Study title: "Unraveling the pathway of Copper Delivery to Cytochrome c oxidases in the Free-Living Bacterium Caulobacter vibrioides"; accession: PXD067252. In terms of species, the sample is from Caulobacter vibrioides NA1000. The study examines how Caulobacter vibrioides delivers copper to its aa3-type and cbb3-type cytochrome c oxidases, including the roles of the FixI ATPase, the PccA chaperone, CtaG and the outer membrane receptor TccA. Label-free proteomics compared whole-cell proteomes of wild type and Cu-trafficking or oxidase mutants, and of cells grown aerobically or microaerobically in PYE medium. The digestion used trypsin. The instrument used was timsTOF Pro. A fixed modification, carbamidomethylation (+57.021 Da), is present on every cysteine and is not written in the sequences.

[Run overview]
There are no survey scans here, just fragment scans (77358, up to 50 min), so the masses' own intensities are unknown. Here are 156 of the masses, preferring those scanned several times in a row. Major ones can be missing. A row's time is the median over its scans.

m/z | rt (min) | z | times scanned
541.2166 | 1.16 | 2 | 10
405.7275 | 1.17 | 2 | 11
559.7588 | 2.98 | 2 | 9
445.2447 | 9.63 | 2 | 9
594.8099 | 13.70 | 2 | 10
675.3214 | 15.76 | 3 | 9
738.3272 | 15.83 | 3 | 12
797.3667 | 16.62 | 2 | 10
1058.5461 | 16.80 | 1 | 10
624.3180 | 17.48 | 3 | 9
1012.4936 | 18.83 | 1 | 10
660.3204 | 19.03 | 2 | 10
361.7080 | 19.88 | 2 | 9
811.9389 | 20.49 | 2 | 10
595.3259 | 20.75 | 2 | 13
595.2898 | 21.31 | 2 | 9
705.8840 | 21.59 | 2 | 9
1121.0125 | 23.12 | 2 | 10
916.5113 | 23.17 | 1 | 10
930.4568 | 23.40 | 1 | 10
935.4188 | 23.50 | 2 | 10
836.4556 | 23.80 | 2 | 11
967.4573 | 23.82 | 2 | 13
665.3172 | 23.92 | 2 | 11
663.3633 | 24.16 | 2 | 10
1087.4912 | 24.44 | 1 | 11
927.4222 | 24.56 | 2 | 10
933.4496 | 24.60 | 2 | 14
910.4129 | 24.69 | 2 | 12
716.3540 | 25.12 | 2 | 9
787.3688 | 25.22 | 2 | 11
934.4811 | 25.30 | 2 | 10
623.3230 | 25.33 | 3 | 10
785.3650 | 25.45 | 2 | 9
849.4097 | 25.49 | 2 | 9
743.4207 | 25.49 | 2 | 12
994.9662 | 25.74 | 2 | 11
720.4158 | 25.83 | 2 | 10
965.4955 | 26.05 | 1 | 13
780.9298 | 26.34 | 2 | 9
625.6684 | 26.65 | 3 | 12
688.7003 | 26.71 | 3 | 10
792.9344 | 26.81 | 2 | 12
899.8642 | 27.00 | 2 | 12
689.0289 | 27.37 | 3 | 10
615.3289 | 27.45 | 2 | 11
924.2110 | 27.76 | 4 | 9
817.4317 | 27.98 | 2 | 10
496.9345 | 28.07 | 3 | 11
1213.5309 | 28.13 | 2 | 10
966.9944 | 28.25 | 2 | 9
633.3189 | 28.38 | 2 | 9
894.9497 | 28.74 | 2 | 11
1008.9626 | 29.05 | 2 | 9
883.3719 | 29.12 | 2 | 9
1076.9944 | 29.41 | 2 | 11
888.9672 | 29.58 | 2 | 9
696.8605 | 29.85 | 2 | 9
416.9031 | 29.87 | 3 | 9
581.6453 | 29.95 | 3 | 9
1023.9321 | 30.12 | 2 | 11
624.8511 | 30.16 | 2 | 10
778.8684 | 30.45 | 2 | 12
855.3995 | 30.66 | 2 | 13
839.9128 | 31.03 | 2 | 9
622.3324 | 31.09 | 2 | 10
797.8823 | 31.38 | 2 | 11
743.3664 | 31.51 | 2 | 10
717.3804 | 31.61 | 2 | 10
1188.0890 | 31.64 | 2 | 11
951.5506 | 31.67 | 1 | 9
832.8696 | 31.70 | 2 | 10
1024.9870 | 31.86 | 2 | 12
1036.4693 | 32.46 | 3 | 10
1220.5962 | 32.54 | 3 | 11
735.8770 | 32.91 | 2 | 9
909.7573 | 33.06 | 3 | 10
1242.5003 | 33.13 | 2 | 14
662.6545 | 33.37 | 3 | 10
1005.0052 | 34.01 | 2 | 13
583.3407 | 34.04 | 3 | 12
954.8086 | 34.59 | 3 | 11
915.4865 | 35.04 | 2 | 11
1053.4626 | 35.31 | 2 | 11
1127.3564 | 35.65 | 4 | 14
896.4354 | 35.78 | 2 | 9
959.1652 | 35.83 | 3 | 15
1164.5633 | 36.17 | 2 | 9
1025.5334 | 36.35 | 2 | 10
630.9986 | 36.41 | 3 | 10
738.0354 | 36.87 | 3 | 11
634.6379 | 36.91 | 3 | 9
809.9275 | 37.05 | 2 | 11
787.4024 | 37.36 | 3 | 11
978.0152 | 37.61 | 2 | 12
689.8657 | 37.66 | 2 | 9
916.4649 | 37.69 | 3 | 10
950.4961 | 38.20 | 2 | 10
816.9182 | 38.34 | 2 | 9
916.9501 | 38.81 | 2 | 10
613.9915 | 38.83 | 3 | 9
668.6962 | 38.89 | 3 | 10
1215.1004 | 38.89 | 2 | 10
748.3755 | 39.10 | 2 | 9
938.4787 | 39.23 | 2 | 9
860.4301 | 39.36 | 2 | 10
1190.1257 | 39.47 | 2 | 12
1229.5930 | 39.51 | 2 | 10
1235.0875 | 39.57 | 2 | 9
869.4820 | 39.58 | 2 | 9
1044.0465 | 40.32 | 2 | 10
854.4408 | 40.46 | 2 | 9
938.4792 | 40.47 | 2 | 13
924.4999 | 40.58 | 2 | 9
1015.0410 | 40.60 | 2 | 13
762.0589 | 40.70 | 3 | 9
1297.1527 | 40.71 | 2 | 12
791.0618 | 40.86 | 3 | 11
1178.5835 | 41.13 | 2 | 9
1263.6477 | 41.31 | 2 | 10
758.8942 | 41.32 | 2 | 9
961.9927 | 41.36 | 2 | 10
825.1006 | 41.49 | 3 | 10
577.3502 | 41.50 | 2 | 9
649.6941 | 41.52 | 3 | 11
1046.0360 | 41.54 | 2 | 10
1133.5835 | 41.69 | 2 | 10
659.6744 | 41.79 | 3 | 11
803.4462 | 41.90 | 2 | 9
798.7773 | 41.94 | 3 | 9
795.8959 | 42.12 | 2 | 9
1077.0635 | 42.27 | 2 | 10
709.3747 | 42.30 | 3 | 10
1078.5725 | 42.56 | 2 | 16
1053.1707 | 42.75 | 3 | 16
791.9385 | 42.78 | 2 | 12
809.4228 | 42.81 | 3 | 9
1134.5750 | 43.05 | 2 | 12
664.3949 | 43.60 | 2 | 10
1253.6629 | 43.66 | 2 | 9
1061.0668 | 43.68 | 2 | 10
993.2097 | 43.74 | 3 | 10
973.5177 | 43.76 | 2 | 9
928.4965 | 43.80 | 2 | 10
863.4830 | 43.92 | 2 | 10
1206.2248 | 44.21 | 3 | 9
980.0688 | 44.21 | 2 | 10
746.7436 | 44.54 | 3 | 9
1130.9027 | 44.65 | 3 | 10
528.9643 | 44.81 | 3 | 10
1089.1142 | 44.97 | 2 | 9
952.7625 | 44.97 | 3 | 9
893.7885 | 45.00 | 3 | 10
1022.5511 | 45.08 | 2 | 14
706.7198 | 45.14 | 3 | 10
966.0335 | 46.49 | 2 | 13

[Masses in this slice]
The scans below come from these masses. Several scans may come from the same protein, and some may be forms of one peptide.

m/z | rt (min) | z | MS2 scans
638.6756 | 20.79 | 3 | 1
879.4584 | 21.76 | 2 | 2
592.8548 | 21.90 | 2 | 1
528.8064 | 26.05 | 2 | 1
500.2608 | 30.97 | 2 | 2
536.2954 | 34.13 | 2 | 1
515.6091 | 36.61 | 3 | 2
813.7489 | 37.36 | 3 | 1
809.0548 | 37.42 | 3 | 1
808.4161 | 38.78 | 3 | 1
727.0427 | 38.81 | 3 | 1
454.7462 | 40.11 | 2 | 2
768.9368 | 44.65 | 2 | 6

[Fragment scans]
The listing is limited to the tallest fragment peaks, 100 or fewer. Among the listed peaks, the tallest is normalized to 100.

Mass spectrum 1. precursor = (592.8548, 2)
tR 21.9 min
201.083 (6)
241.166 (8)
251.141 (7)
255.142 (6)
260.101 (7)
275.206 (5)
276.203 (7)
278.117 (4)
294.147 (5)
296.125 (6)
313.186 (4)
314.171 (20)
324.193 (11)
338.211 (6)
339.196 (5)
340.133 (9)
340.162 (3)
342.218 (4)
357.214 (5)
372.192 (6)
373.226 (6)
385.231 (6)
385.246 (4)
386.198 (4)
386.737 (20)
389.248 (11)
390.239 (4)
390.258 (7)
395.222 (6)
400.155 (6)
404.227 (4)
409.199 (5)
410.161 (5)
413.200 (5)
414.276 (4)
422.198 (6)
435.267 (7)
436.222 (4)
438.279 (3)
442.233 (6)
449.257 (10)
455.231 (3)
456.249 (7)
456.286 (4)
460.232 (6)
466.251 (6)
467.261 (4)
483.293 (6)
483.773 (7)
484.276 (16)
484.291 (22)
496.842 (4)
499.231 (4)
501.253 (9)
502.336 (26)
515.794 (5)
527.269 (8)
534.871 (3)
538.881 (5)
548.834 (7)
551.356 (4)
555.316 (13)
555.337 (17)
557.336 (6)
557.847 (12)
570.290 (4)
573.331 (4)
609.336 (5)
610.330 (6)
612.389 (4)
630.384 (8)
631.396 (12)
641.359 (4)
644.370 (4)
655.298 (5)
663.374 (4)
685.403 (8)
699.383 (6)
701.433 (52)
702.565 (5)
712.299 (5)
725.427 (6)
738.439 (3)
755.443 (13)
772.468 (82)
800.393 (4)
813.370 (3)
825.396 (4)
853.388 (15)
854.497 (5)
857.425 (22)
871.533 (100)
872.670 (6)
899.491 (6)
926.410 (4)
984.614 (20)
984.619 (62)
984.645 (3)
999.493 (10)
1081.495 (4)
ID: AEIVAAQLNKK
Reliability: 0.99
Source protein: ABC3 transporter permease C-terminal domain-containing protein (CC_2090, Q9A6K3)
What each peak is: 201.083 -> b2; 275.206 -> y2; 313.186 -> internal AQL; 314.171 -> b3; 386.737 -> y7^2; 389.248 -> y3; 395.222 -> b4-H2O; 484.276 -> b5; 484.291 -> y9-NH3^2; 502.336 -> y4; 555.316 -> b6; 557.336 -> y10^2; 630.384 -> y5; 701.433 -> y6; 755.443 -> y7-NH3; 772.468 -> y7; 854.497 -> y8-NH3; 871.533 -> y8; 984.619 -> y9

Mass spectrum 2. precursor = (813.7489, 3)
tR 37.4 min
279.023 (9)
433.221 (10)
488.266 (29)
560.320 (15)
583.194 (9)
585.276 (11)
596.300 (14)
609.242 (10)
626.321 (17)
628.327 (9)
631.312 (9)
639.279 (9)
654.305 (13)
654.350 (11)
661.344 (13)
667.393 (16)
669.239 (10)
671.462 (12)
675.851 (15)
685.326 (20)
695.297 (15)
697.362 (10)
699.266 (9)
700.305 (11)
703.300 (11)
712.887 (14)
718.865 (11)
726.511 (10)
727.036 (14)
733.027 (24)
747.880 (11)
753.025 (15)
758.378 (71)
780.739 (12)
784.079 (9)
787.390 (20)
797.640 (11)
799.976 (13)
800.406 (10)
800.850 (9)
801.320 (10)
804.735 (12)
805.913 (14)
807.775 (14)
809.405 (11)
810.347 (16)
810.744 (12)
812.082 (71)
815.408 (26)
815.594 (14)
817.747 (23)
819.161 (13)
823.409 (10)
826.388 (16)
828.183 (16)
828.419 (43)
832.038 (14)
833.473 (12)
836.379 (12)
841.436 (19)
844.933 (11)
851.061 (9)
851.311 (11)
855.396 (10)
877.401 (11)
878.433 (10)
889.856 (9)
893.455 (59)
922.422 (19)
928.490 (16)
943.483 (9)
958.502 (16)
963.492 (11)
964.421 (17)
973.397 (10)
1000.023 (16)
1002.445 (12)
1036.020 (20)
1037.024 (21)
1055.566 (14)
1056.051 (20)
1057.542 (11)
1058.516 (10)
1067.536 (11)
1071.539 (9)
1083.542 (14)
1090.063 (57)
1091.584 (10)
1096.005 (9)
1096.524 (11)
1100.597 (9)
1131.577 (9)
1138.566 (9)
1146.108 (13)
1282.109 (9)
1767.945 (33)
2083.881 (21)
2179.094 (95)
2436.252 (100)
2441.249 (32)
ID: M[Oxidation]IPLVYSHPEVTQVAPLDGSGGR
Reliability: 0.60
Source protein: ABC3 transporter permease C-terminal domain-containing protein (CC_2090, Q9A6K3), if the peptide is right
What each peak is: 433.221 -> y5; 747.880 -> b13-NH3^2; 758.378 -> y8; 805.913 -> b14^2; 841.436 -> b15^2; 844.933 -> y17-H2O^2; 928.490 -> y10; 1067.536 -> b20-NH3^2; 1090.063 -> y21^2; 2179.094 -> y21

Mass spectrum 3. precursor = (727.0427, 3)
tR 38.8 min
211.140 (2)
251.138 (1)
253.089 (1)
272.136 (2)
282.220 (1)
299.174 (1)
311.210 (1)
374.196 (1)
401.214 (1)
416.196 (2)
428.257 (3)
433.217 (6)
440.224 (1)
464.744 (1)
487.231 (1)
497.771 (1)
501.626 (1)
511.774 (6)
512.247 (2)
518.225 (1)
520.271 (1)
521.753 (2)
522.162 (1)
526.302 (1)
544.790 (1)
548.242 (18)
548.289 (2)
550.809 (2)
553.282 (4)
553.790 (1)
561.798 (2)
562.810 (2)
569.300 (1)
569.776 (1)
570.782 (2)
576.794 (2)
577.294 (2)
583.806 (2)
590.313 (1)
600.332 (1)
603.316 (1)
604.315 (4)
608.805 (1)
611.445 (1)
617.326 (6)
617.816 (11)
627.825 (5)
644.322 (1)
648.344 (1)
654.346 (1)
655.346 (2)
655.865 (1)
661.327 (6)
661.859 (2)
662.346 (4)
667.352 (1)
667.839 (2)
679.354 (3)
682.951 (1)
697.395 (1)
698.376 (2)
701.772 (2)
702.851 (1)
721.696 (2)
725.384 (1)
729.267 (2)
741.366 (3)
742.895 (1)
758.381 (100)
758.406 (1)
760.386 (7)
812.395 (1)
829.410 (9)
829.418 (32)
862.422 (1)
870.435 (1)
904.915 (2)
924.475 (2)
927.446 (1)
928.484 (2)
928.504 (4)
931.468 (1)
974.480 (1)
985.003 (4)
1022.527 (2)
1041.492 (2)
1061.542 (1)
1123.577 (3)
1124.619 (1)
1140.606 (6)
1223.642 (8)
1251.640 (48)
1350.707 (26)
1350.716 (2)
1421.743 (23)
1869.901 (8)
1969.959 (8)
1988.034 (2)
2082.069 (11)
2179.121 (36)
ID: PLVYSHPEVTQVAPLDGSGGR
Reliability: 0.99
Source protein: ABC3 transporter permease C-terminal domain-containing protein (CC_2090, Q9A6K3)
What each peak is: 272.136 -> y3-NH3; 282.220 -> a3; 299.174 -> internal QVA; 433.217 -> y5; 464.744 -> y10^2; 487.231 -> internal VYSH; 511.774 -> b9^2; 548.242 -> y6; 553.282 -> b10-H2O^2; 570.782 -> y12-NH3^2; 617.326 -> b11-H2O^2; 617.816 -> b11-NH3^2; 654.346 -> internal PEVTQV; 661.327 -> y7; 667.352 -> b12-NH3^2; 679.354 -> b6-H2O; 758.381 -> y8; 812.395 -> y9-NH3; 829.418 -> y9; 928.484 -> y10; 985.003 -> y19^2; 1022.527 -> b9; 1123.577 -> b10; 1223.642 -> a11; 1251.640 -> b11; 1350.707 -> b12; 1421.743 -> b13; 1869.901 -> y18; 2082.069 -> y20; 2179.121 -> precursor

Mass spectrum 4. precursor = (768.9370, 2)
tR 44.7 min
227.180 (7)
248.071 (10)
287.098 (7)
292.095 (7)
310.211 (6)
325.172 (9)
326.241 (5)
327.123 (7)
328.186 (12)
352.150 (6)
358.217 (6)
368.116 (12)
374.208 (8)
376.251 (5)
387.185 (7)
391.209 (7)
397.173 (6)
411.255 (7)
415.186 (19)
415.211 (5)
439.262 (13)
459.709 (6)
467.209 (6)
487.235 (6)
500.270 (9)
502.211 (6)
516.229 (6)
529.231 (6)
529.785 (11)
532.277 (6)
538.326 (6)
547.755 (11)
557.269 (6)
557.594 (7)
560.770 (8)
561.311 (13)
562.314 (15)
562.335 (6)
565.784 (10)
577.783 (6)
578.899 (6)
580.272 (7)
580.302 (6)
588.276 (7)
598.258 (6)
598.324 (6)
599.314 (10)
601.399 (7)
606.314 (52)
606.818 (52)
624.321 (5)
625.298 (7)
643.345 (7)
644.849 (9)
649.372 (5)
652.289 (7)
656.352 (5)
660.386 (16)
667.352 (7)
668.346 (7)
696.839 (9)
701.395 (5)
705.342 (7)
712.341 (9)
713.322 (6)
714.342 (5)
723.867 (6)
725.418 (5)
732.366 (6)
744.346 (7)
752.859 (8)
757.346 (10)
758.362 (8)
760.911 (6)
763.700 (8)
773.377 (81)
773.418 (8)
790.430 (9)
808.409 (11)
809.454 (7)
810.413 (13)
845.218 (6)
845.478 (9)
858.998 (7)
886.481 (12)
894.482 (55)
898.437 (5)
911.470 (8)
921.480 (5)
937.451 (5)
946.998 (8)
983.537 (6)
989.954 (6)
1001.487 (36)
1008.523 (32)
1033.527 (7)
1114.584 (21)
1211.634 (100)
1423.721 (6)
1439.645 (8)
ID: LIVPLDLPTVDDAR
Reliability: 0.90
Source protein: Orotidine 5'-phosphate decarboxylase (pyrF, B8GXJ5)
What each peak is: 227.180 -> b2; 310.211 -> internal IVP; 326.241 -> b3; 557.269 -> y5-H2O; 606.314 -> y11^2; 606.818 -> y11^2+i; 773.377 -> y7; 886.481 -> y8; 1001.487 -> y9; 1114.584 -> y10; 1211.634 -> y11

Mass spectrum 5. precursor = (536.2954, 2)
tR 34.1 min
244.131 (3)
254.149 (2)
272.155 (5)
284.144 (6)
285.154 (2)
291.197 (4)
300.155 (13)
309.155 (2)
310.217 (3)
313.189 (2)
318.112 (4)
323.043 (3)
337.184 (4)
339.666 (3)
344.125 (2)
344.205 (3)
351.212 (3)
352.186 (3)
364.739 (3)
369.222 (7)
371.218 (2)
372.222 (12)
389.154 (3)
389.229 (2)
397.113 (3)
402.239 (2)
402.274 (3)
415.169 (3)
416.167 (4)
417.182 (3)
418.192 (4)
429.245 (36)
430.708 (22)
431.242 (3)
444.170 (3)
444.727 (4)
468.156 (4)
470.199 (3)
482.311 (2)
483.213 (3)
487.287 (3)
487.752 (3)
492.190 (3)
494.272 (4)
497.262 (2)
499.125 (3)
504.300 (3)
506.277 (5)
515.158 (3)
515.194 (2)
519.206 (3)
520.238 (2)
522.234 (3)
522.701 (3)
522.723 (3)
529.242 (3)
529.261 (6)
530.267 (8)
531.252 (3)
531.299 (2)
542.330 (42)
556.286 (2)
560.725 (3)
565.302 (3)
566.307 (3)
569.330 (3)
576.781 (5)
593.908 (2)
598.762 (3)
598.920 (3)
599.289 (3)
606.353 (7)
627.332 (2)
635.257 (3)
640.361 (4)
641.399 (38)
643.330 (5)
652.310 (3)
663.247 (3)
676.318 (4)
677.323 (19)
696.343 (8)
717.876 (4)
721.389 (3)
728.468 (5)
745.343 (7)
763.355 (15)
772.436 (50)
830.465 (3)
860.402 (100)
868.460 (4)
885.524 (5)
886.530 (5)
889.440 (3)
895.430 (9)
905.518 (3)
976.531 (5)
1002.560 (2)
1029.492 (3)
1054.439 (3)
ID: ADIMVLGPGAK
Reliability: 0.99
Source protein: ABC3 transporter permease C-terminal domain-containing protein (CC_2090, Q9A6K3)
What each peak is: 300.155 -> b3; 372.222 -> y4; 429.245 -> y5; 530.267 -> b5; 542.330 -> y6; 641.399 -> y7; 772.436 -> y8; 885.524 -> y9

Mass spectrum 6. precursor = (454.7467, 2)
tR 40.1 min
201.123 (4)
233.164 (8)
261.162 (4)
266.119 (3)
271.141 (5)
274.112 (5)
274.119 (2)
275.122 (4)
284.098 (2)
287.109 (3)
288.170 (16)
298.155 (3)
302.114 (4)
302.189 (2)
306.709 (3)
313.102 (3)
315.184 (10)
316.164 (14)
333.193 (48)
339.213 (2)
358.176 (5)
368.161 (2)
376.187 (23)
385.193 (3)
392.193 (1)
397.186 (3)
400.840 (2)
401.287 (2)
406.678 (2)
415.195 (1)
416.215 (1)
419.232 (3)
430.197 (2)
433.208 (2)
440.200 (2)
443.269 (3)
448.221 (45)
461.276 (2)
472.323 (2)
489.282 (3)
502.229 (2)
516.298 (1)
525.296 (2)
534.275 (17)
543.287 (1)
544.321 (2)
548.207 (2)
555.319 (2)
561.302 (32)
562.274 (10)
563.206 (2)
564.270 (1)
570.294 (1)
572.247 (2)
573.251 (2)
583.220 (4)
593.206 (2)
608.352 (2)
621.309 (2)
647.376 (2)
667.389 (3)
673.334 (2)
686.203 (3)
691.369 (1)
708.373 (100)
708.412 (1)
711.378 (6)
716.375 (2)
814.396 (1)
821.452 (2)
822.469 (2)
ID: SIFLDWK
Reliability: 0.99
Source protein: Orotidine 5'-phosphate decarboxylase (pyrF, B8GXJ5)
What each peak is: 201.123 -> b2; 233.164 -> internal IF-CO; 261.162 -> internal IF; 274.119 -> internal DW-CO; 302.114 -> internal DW; 315.184 -> y2-H2O; 316.164 -> y2-NH3; 333.193 -> y2; 376.187 -> internal FLD; 415.195 -> internal LDW; 443.269 -> b4-H2O; 448.221 -> y3; 461.276 -> b4; 543.287 -> y4-H2O; 561.302 -> y4; 708.373 -> y5; 821.452 -> y6

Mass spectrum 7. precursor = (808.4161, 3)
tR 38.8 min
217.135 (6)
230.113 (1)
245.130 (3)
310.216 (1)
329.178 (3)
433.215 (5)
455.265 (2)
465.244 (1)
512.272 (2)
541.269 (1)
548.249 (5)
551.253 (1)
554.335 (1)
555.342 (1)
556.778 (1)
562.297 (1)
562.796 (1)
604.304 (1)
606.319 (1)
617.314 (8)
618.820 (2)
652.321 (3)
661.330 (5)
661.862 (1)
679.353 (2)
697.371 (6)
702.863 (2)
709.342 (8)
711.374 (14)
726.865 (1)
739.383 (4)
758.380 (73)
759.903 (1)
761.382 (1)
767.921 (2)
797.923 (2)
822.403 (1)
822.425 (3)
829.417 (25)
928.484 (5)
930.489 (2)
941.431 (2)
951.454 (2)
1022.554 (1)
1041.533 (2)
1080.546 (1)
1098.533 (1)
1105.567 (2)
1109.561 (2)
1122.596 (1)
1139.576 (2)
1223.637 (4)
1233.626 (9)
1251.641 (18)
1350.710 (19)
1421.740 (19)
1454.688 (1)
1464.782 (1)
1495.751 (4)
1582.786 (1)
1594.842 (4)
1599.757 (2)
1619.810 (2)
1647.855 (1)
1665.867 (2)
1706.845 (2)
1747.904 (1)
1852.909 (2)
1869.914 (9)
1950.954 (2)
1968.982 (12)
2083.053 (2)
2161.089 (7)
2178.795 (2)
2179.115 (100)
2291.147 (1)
Compared with scan 3, this peptide measures about 244.12 Da heavier. Recurring here: that scan's y5, y6, y7, y8, y9, y10 and y18. Moved by the same mass: scan 3's b11 to 1495.751 (b13 here), b12 to 1594.842 (b14 here), b13 to 1665.867 (b15 here).
ID: MIPLVYSHPEVTQVAPLDGSGGR
Reliability: 0.99
Source protein: ABC3 transporter permease C-terminal domain-containing protein (CC_2090, Q9A6K3)
What each peak is: 217.135 -> a2; 230.113 -> internal TQ; 245.130 -> b2; 433.215 -> y5; 455.265 -> b4; 548.249 -> y6; 554.335 -> b5; 661.330 -> y7; 697.371 -> internal PLVYSH; 739.383 -> b13-H2O^2; 758.380 -> y8; 797.923 -> b14^2; 829.417 -> y9; 928.484 -> y10; 1041.533 -> y20^2; 1139.576 -> y12-H2O; 1495.751 -> b13; 1594.842 -> b14; 1619.810 -> y16; 1647.855 -> b15-H2O; 1665.867 -> b15; 1706.845 -> y17; 1852.909 -> y18-NH3; 1869.914 -> y18; 1950.954 -> y19-H2O; 1968.982 -> y19; 2161.089 -> y21-H2O; 2179.115 -> y21
Likely co-fragmented peptide: AGNPDLKPQVTDSFELGWQYR, charge 3, m/z 807.73; its peaks: 652.321 -> y4; 709.342 -> y5; 822.425 -> y6; 1098.533 -> y8; 1599.757 -> b15

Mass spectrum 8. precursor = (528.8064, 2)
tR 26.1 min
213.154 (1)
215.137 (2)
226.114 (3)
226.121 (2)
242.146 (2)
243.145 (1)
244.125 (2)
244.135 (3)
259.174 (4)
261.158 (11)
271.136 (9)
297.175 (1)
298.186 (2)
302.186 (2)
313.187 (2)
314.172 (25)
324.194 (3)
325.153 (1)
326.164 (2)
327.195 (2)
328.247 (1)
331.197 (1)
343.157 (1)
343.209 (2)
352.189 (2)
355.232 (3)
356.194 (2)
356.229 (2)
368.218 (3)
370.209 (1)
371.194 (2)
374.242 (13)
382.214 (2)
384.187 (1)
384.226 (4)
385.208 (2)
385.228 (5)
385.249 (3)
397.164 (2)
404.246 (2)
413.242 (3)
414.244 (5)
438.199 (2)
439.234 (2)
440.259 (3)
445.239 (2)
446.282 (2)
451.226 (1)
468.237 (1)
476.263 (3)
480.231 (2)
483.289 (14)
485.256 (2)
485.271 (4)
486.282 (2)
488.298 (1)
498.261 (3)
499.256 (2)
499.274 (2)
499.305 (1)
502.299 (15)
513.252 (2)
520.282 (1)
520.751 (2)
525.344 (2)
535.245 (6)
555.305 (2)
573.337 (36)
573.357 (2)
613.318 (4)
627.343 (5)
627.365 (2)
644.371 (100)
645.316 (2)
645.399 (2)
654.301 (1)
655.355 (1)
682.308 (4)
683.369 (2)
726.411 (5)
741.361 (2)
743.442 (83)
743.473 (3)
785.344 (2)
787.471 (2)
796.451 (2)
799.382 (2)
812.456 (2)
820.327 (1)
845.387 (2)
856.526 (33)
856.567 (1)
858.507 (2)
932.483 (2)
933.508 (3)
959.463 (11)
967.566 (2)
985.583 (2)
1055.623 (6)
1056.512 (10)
Compared with scan 1, the neutral mass is about 128.10 Da lighter. Recurring here: scan 1's b3 and b6. Moved by the same mass: scan 1's y3 to 261.158 (y2 here), y4 to 374.242 (y3 here), y5 to 502.299 (y4 here), y6 to 573.337 (y5 here), y7 to 644.371 (y6 here).
ID: AEIVAAQLNK
Reliability: 0.99
Source protein: ABC3 transporter permease C-terminal domain-containing protein (CC_2090, Q9A6K3)
What each peak is: 243.145 -> y2-H2O; 244.125 -> y2-NH3; 261.158 -> y2; 313.187 -> internal AQL; 314.172 -> b3; 355.232 -> internal IVAA; 356.194 -> internal QLN; 356.229 -> y3-H2O; 370.209 -> internal VAAQ; 374.242 -> y3; 384.226 -> internal AAQL; 413.242 -> b4; 485.271 -> y4-NH3; 502.299 -> y4; 555.305 -> b6; 573.337 -> y5; 627.343 -> y6-NH3; 644.371 -> y6; 683.369 -> b7; 726.411 -> y7-NH3; 743.442 -> y7; 796.451 -> b8; 856.526 -> y8; 967.566 -> y9-H2O; 985.583 -> y9

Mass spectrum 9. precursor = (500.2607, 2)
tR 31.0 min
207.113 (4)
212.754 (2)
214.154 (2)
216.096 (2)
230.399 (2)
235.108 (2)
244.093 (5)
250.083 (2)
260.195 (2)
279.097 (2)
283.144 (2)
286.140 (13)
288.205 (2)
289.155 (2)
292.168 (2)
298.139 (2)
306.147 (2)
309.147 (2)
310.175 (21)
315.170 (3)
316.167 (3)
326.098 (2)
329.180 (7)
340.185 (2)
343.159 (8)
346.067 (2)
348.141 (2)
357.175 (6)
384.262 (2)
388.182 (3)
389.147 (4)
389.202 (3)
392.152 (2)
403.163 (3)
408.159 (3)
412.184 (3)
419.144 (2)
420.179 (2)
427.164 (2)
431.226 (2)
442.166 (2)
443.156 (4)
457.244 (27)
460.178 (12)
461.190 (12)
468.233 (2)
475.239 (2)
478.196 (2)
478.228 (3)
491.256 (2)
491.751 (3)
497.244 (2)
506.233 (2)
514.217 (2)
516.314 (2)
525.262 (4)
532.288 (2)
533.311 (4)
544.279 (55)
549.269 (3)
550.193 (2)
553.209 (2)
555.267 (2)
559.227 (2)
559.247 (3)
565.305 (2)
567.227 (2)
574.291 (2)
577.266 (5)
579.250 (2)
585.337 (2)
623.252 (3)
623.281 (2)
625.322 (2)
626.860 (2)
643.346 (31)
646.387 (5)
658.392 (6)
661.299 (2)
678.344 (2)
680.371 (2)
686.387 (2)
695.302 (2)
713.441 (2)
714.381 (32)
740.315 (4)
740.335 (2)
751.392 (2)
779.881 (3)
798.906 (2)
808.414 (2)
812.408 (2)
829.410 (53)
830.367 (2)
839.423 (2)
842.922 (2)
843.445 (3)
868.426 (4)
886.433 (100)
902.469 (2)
ID: LGDAVSFYK
Reliability: 0.99
Source protein: Orotidine 5'-phosphate decarboxylase (pyrF, B8GXJ5)
What each peak is: 207.113 -> internal SF-CO; 235.108 -> internal SF; 244.093 -> internal GDA; 286.140 -> b3; 292.168 -> y2-H2O; 310.175 -> y2; 329.180 -> a4; 343.159 -> internal GDAV; 357.175 -> b4; 457.244 -> y3; 491.256 -> precursor-H2O^2; 491.751 -> precursor-NH3^2; 525.262 -> b6-H2O; 544.279 -> y4; 643.346 -> y5; 714.381 -> y6; 829.410 -> y7; 868.426 -> y8-H2O; 886.433 -> y8

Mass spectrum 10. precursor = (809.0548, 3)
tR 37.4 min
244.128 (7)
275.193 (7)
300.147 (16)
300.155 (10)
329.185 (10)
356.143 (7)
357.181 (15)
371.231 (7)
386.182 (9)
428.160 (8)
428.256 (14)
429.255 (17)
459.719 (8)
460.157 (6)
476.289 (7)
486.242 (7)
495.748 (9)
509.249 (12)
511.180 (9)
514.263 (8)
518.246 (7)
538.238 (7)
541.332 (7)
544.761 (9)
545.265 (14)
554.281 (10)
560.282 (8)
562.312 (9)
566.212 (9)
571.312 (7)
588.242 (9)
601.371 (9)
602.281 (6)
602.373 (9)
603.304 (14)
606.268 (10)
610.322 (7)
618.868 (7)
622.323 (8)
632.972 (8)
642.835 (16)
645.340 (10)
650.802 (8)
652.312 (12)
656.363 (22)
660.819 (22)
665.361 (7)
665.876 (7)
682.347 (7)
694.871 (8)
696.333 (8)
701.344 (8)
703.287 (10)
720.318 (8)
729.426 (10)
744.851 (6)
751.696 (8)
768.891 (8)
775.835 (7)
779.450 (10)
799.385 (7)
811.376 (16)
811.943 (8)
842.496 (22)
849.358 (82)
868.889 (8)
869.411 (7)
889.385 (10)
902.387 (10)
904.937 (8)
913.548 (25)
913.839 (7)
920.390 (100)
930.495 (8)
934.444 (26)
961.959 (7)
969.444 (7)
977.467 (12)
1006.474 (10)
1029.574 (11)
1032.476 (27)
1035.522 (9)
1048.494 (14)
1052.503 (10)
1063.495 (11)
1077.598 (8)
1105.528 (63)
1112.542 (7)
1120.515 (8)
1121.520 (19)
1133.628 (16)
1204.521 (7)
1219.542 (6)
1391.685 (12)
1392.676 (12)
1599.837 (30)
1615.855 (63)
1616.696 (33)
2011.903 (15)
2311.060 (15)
ID: KIADLDYDTAVDALAENGDDTAK at M+1
Reliability: 0.99
Source protein: Two-component response regulator (CCNA_02783, A0A0H3CD37)
What each peak is: 300.155 -> internal IAD; 428.256 -> b4; 509.249 -> b9-H2O^2; 518.246 -> b9^2; 541.332 -> b5; 544.761 -> b10-H2O^2; 545.265 -> b10-NH3^2; 603.304 -> b11^2; 606.268 -> y6; 650.802 -> y13-H2O^2; 652.312 -> b12-NH3^2; 656.363 -> b6; 660.819 -> b12^2; 696.333 -> b13^2; 703.287 -> y7-NH3; 720.318 -> y7; 849.358 -> y8; 902.387 -> y9-H2O; 920.390 -> y9; 934.444 -> b8; 1219.542 -> y12; 1391.685 -> b13

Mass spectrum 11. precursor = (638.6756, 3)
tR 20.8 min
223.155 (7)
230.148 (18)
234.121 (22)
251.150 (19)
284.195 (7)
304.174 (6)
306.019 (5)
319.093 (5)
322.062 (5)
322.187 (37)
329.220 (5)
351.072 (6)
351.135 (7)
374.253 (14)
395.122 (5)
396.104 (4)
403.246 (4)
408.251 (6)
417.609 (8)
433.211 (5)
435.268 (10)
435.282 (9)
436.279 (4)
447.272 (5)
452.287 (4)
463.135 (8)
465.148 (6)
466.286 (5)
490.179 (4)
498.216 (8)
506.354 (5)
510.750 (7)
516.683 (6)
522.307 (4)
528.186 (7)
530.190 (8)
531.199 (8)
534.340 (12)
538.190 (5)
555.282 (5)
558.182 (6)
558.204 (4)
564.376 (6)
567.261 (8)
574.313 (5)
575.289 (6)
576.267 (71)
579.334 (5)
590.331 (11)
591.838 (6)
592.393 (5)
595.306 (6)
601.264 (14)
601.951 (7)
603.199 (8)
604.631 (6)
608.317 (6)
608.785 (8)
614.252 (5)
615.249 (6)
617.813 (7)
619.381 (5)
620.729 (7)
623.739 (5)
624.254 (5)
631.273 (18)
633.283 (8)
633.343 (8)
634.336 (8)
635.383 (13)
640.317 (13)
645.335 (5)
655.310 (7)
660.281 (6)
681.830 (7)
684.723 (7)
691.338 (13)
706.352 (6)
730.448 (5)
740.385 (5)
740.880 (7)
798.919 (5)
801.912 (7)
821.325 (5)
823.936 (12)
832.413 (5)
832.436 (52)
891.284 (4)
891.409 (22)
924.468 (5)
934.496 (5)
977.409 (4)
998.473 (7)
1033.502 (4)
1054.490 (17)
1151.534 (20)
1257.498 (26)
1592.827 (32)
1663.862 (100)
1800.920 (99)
ID: LHAIVTKPYGEDSEAKR
Reliability: 0.99
Source protein: Two-component response regulator (CCNA_02783, A0A0H3CD37)
What each peak is: 223.155 -> a2; 230.148 -> internal TK; 251.150 -> b2; 284.195 -> internal AIV; 304.174 -> b3-H2O; 322.187 -> b3; 329.220 -> internal VTK; 374.253 -> y3; 435.268 -> b4; 534.340 -> b5; 567.261 -> y10-H2O^2; 576.267 -> y10^2; 590.331 -> y5; 635.383 -> b6; 640.317 -> y11^2; 681.830 -> y12-H2O^2; 706.352 -> b13^2; 740.385 -> y13^2; 740.880 -> y13^2+i; 823.936 -> y15-NH3^2; 832.436 -> y15^2; 891.409 -> y8; 1054.490 -> y9; 1151.534 -> y10; 1592.827 -> y14; 1663.862 -> y15; 1800.920 -> y16

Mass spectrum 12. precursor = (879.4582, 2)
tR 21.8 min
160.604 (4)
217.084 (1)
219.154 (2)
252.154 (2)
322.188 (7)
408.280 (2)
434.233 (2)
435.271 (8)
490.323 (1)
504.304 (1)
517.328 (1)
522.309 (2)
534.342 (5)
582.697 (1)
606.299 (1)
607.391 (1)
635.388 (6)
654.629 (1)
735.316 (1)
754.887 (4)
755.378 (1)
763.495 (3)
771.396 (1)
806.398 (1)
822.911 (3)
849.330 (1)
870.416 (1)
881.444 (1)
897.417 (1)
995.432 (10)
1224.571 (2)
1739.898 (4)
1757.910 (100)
Against scan 11, the neutral mass is about 156.10 Da lighter. Shared peaks include scan 11's b3, b4, b5 and b6. Moved by the same mass: that scan's y5 to 434.233 (y4 here), y8 to 735.316 (y7 here), y10 to 995.432 (y9 here).
ID: LHAIVTKPYGEDSEAK
Reliability: 0.99
Source protein: Two-component response regulator (CCNA_02783, A0A0H3CD37)
What each peak is: 322.188 -> b3; 434.233 -> y4; 435.271 -> b4; 534.342 -> b5; 607.391 -> a6; 635.388 -> b6; 735.316 -> y7; 763.495 -> b7; 806.398 -> b15^2; 822.911 -> y15^2; 995.432 -> y9; 1224.571 -> y11; 1757.910 -> precursor

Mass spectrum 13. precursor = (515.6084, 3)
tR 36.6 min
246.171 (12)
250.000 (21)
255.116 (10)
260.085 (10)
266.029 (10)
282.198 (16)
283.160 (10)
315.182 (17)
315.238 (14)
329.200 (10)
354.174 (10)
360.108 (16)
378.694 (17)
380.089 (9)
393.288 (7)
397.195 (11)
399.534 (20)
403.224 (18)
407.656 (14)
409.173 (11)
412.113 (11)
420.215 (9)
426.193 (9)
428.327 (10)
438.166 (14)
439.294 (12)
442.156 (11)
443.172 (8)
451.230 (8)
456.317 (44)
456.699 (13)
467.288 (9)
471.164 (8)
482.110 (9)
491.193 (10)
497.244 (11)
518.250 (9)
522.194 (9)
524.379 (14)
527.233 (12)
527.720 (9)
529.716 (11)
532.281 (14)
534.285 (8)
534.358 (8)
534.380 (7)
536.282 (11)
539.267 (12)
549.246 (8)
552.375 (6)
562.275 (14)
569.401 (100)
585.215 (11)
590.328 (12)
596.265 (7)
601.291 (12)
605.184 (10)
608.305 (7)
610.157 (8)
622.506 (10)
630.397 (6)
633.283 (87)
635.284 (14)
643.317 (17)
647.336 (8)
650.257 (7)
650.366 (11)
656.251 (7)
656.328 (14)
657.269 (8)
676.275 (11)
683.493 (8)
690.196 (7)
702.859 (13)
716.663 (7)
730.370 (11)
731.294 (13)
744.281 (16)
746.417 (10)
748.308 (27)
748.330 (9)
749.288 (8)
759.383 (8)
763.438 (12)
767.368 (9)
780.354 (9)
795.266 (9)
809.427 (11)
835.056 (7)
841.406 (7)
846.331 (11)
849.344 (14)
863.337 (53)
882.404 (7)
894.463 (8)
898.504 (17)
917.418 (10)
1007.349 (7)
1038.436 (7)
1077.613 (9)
ID: KTLLLIDDDDDLR
Reliability: 0.99
Source protein: Two-component response regulator cenR (cenR, A0A0H3CEJ4)
What each peak is: 315.238 -> a3; 439.294 -> b4-NH3; 456.317 -> b4; 518.250 -> y4; 552.375 -> b5-NH3; 569.401 -> b5; 633.283 -> y5; 748.308 -> y6; 863.337 -> y7

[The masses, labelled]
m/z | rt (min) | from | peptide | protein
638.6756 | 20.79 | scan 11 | LHAIVTKPYGEDSEAKR | Two-component response regulator (A0A0H3CD37)
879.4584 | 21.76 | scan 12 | LHAIVTKPYGEDSEAK | Two-component response regulator (A0A0H3CD37)
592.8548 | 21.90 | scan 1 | AEIVAAQLNKK | ABC3 transporter permease C-terminal domain-containing protein (Q9A6K3)
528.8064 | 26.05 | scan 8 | AEIVAAQLNK | ABC3 transporter permease C-terminal domain-containing protein (Q9A6K3)
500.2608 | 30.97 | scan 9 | LGDAVSFYK | pyrF
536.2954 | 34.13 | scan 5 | ADIMVLGPGAK | ABC3 transporter permease C-terminal domain-containing protein (Q9A6K3)
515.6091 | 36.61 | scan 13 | KTLLLIDDDDDLR | cenR
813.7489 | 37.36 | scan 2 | M[Oxidation]IPLVYSHPEVTQVAPLDGSGGR (uncertain) | ABC3 transporter permease C-terminal domain-containing protein (Q9A6K3), if the peptide is right
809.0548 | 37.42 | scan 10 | KIADLDYDTAVDALAENGDDTAK at M+1 | Two-component response regulator (A0A0H3CD37)
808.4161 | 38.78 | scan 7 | MIPLVYSHPEVTQVAPLDGSGGR | ABC3 transporter permease C-terminal domain-containing protein (Q9A6K3)
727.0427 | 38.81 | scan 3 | PLVYSHPEVTQVAPLDGSGGR | ABC3 transporter permease C-terminal domain-containing protein (Q9A6K3)
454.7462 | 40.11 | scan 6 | SIFLDWK | pyrF
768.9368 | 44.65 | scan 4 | LIVPLDLPTVDDAR | pyrF

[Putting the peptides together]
- Scans 1, 3, 5, 7 and 8: 5 peptides of ABC3 transporter permease C-terminal domain-containing protein (CC_2090, Q9A6K3). These scans cover residues 121-131, 144-166 and 310-320 of its 470 residues. Scan 2 may belong here too.
- Scans 4, 6 and 9: 3 peptides of Orotidine 5'-phosphate decarboxylase (pyrF, B8GXJ5). These scans cover residues 7-20, 26-34 and 57-63 of its 233 residues.
- Scans 10, 11 and 12: 3 peptides of Two-component response regulator (CCNA_02783, A0A0H3CD37). These scans cover residues 106-122 and 457-479 of its 508 residues.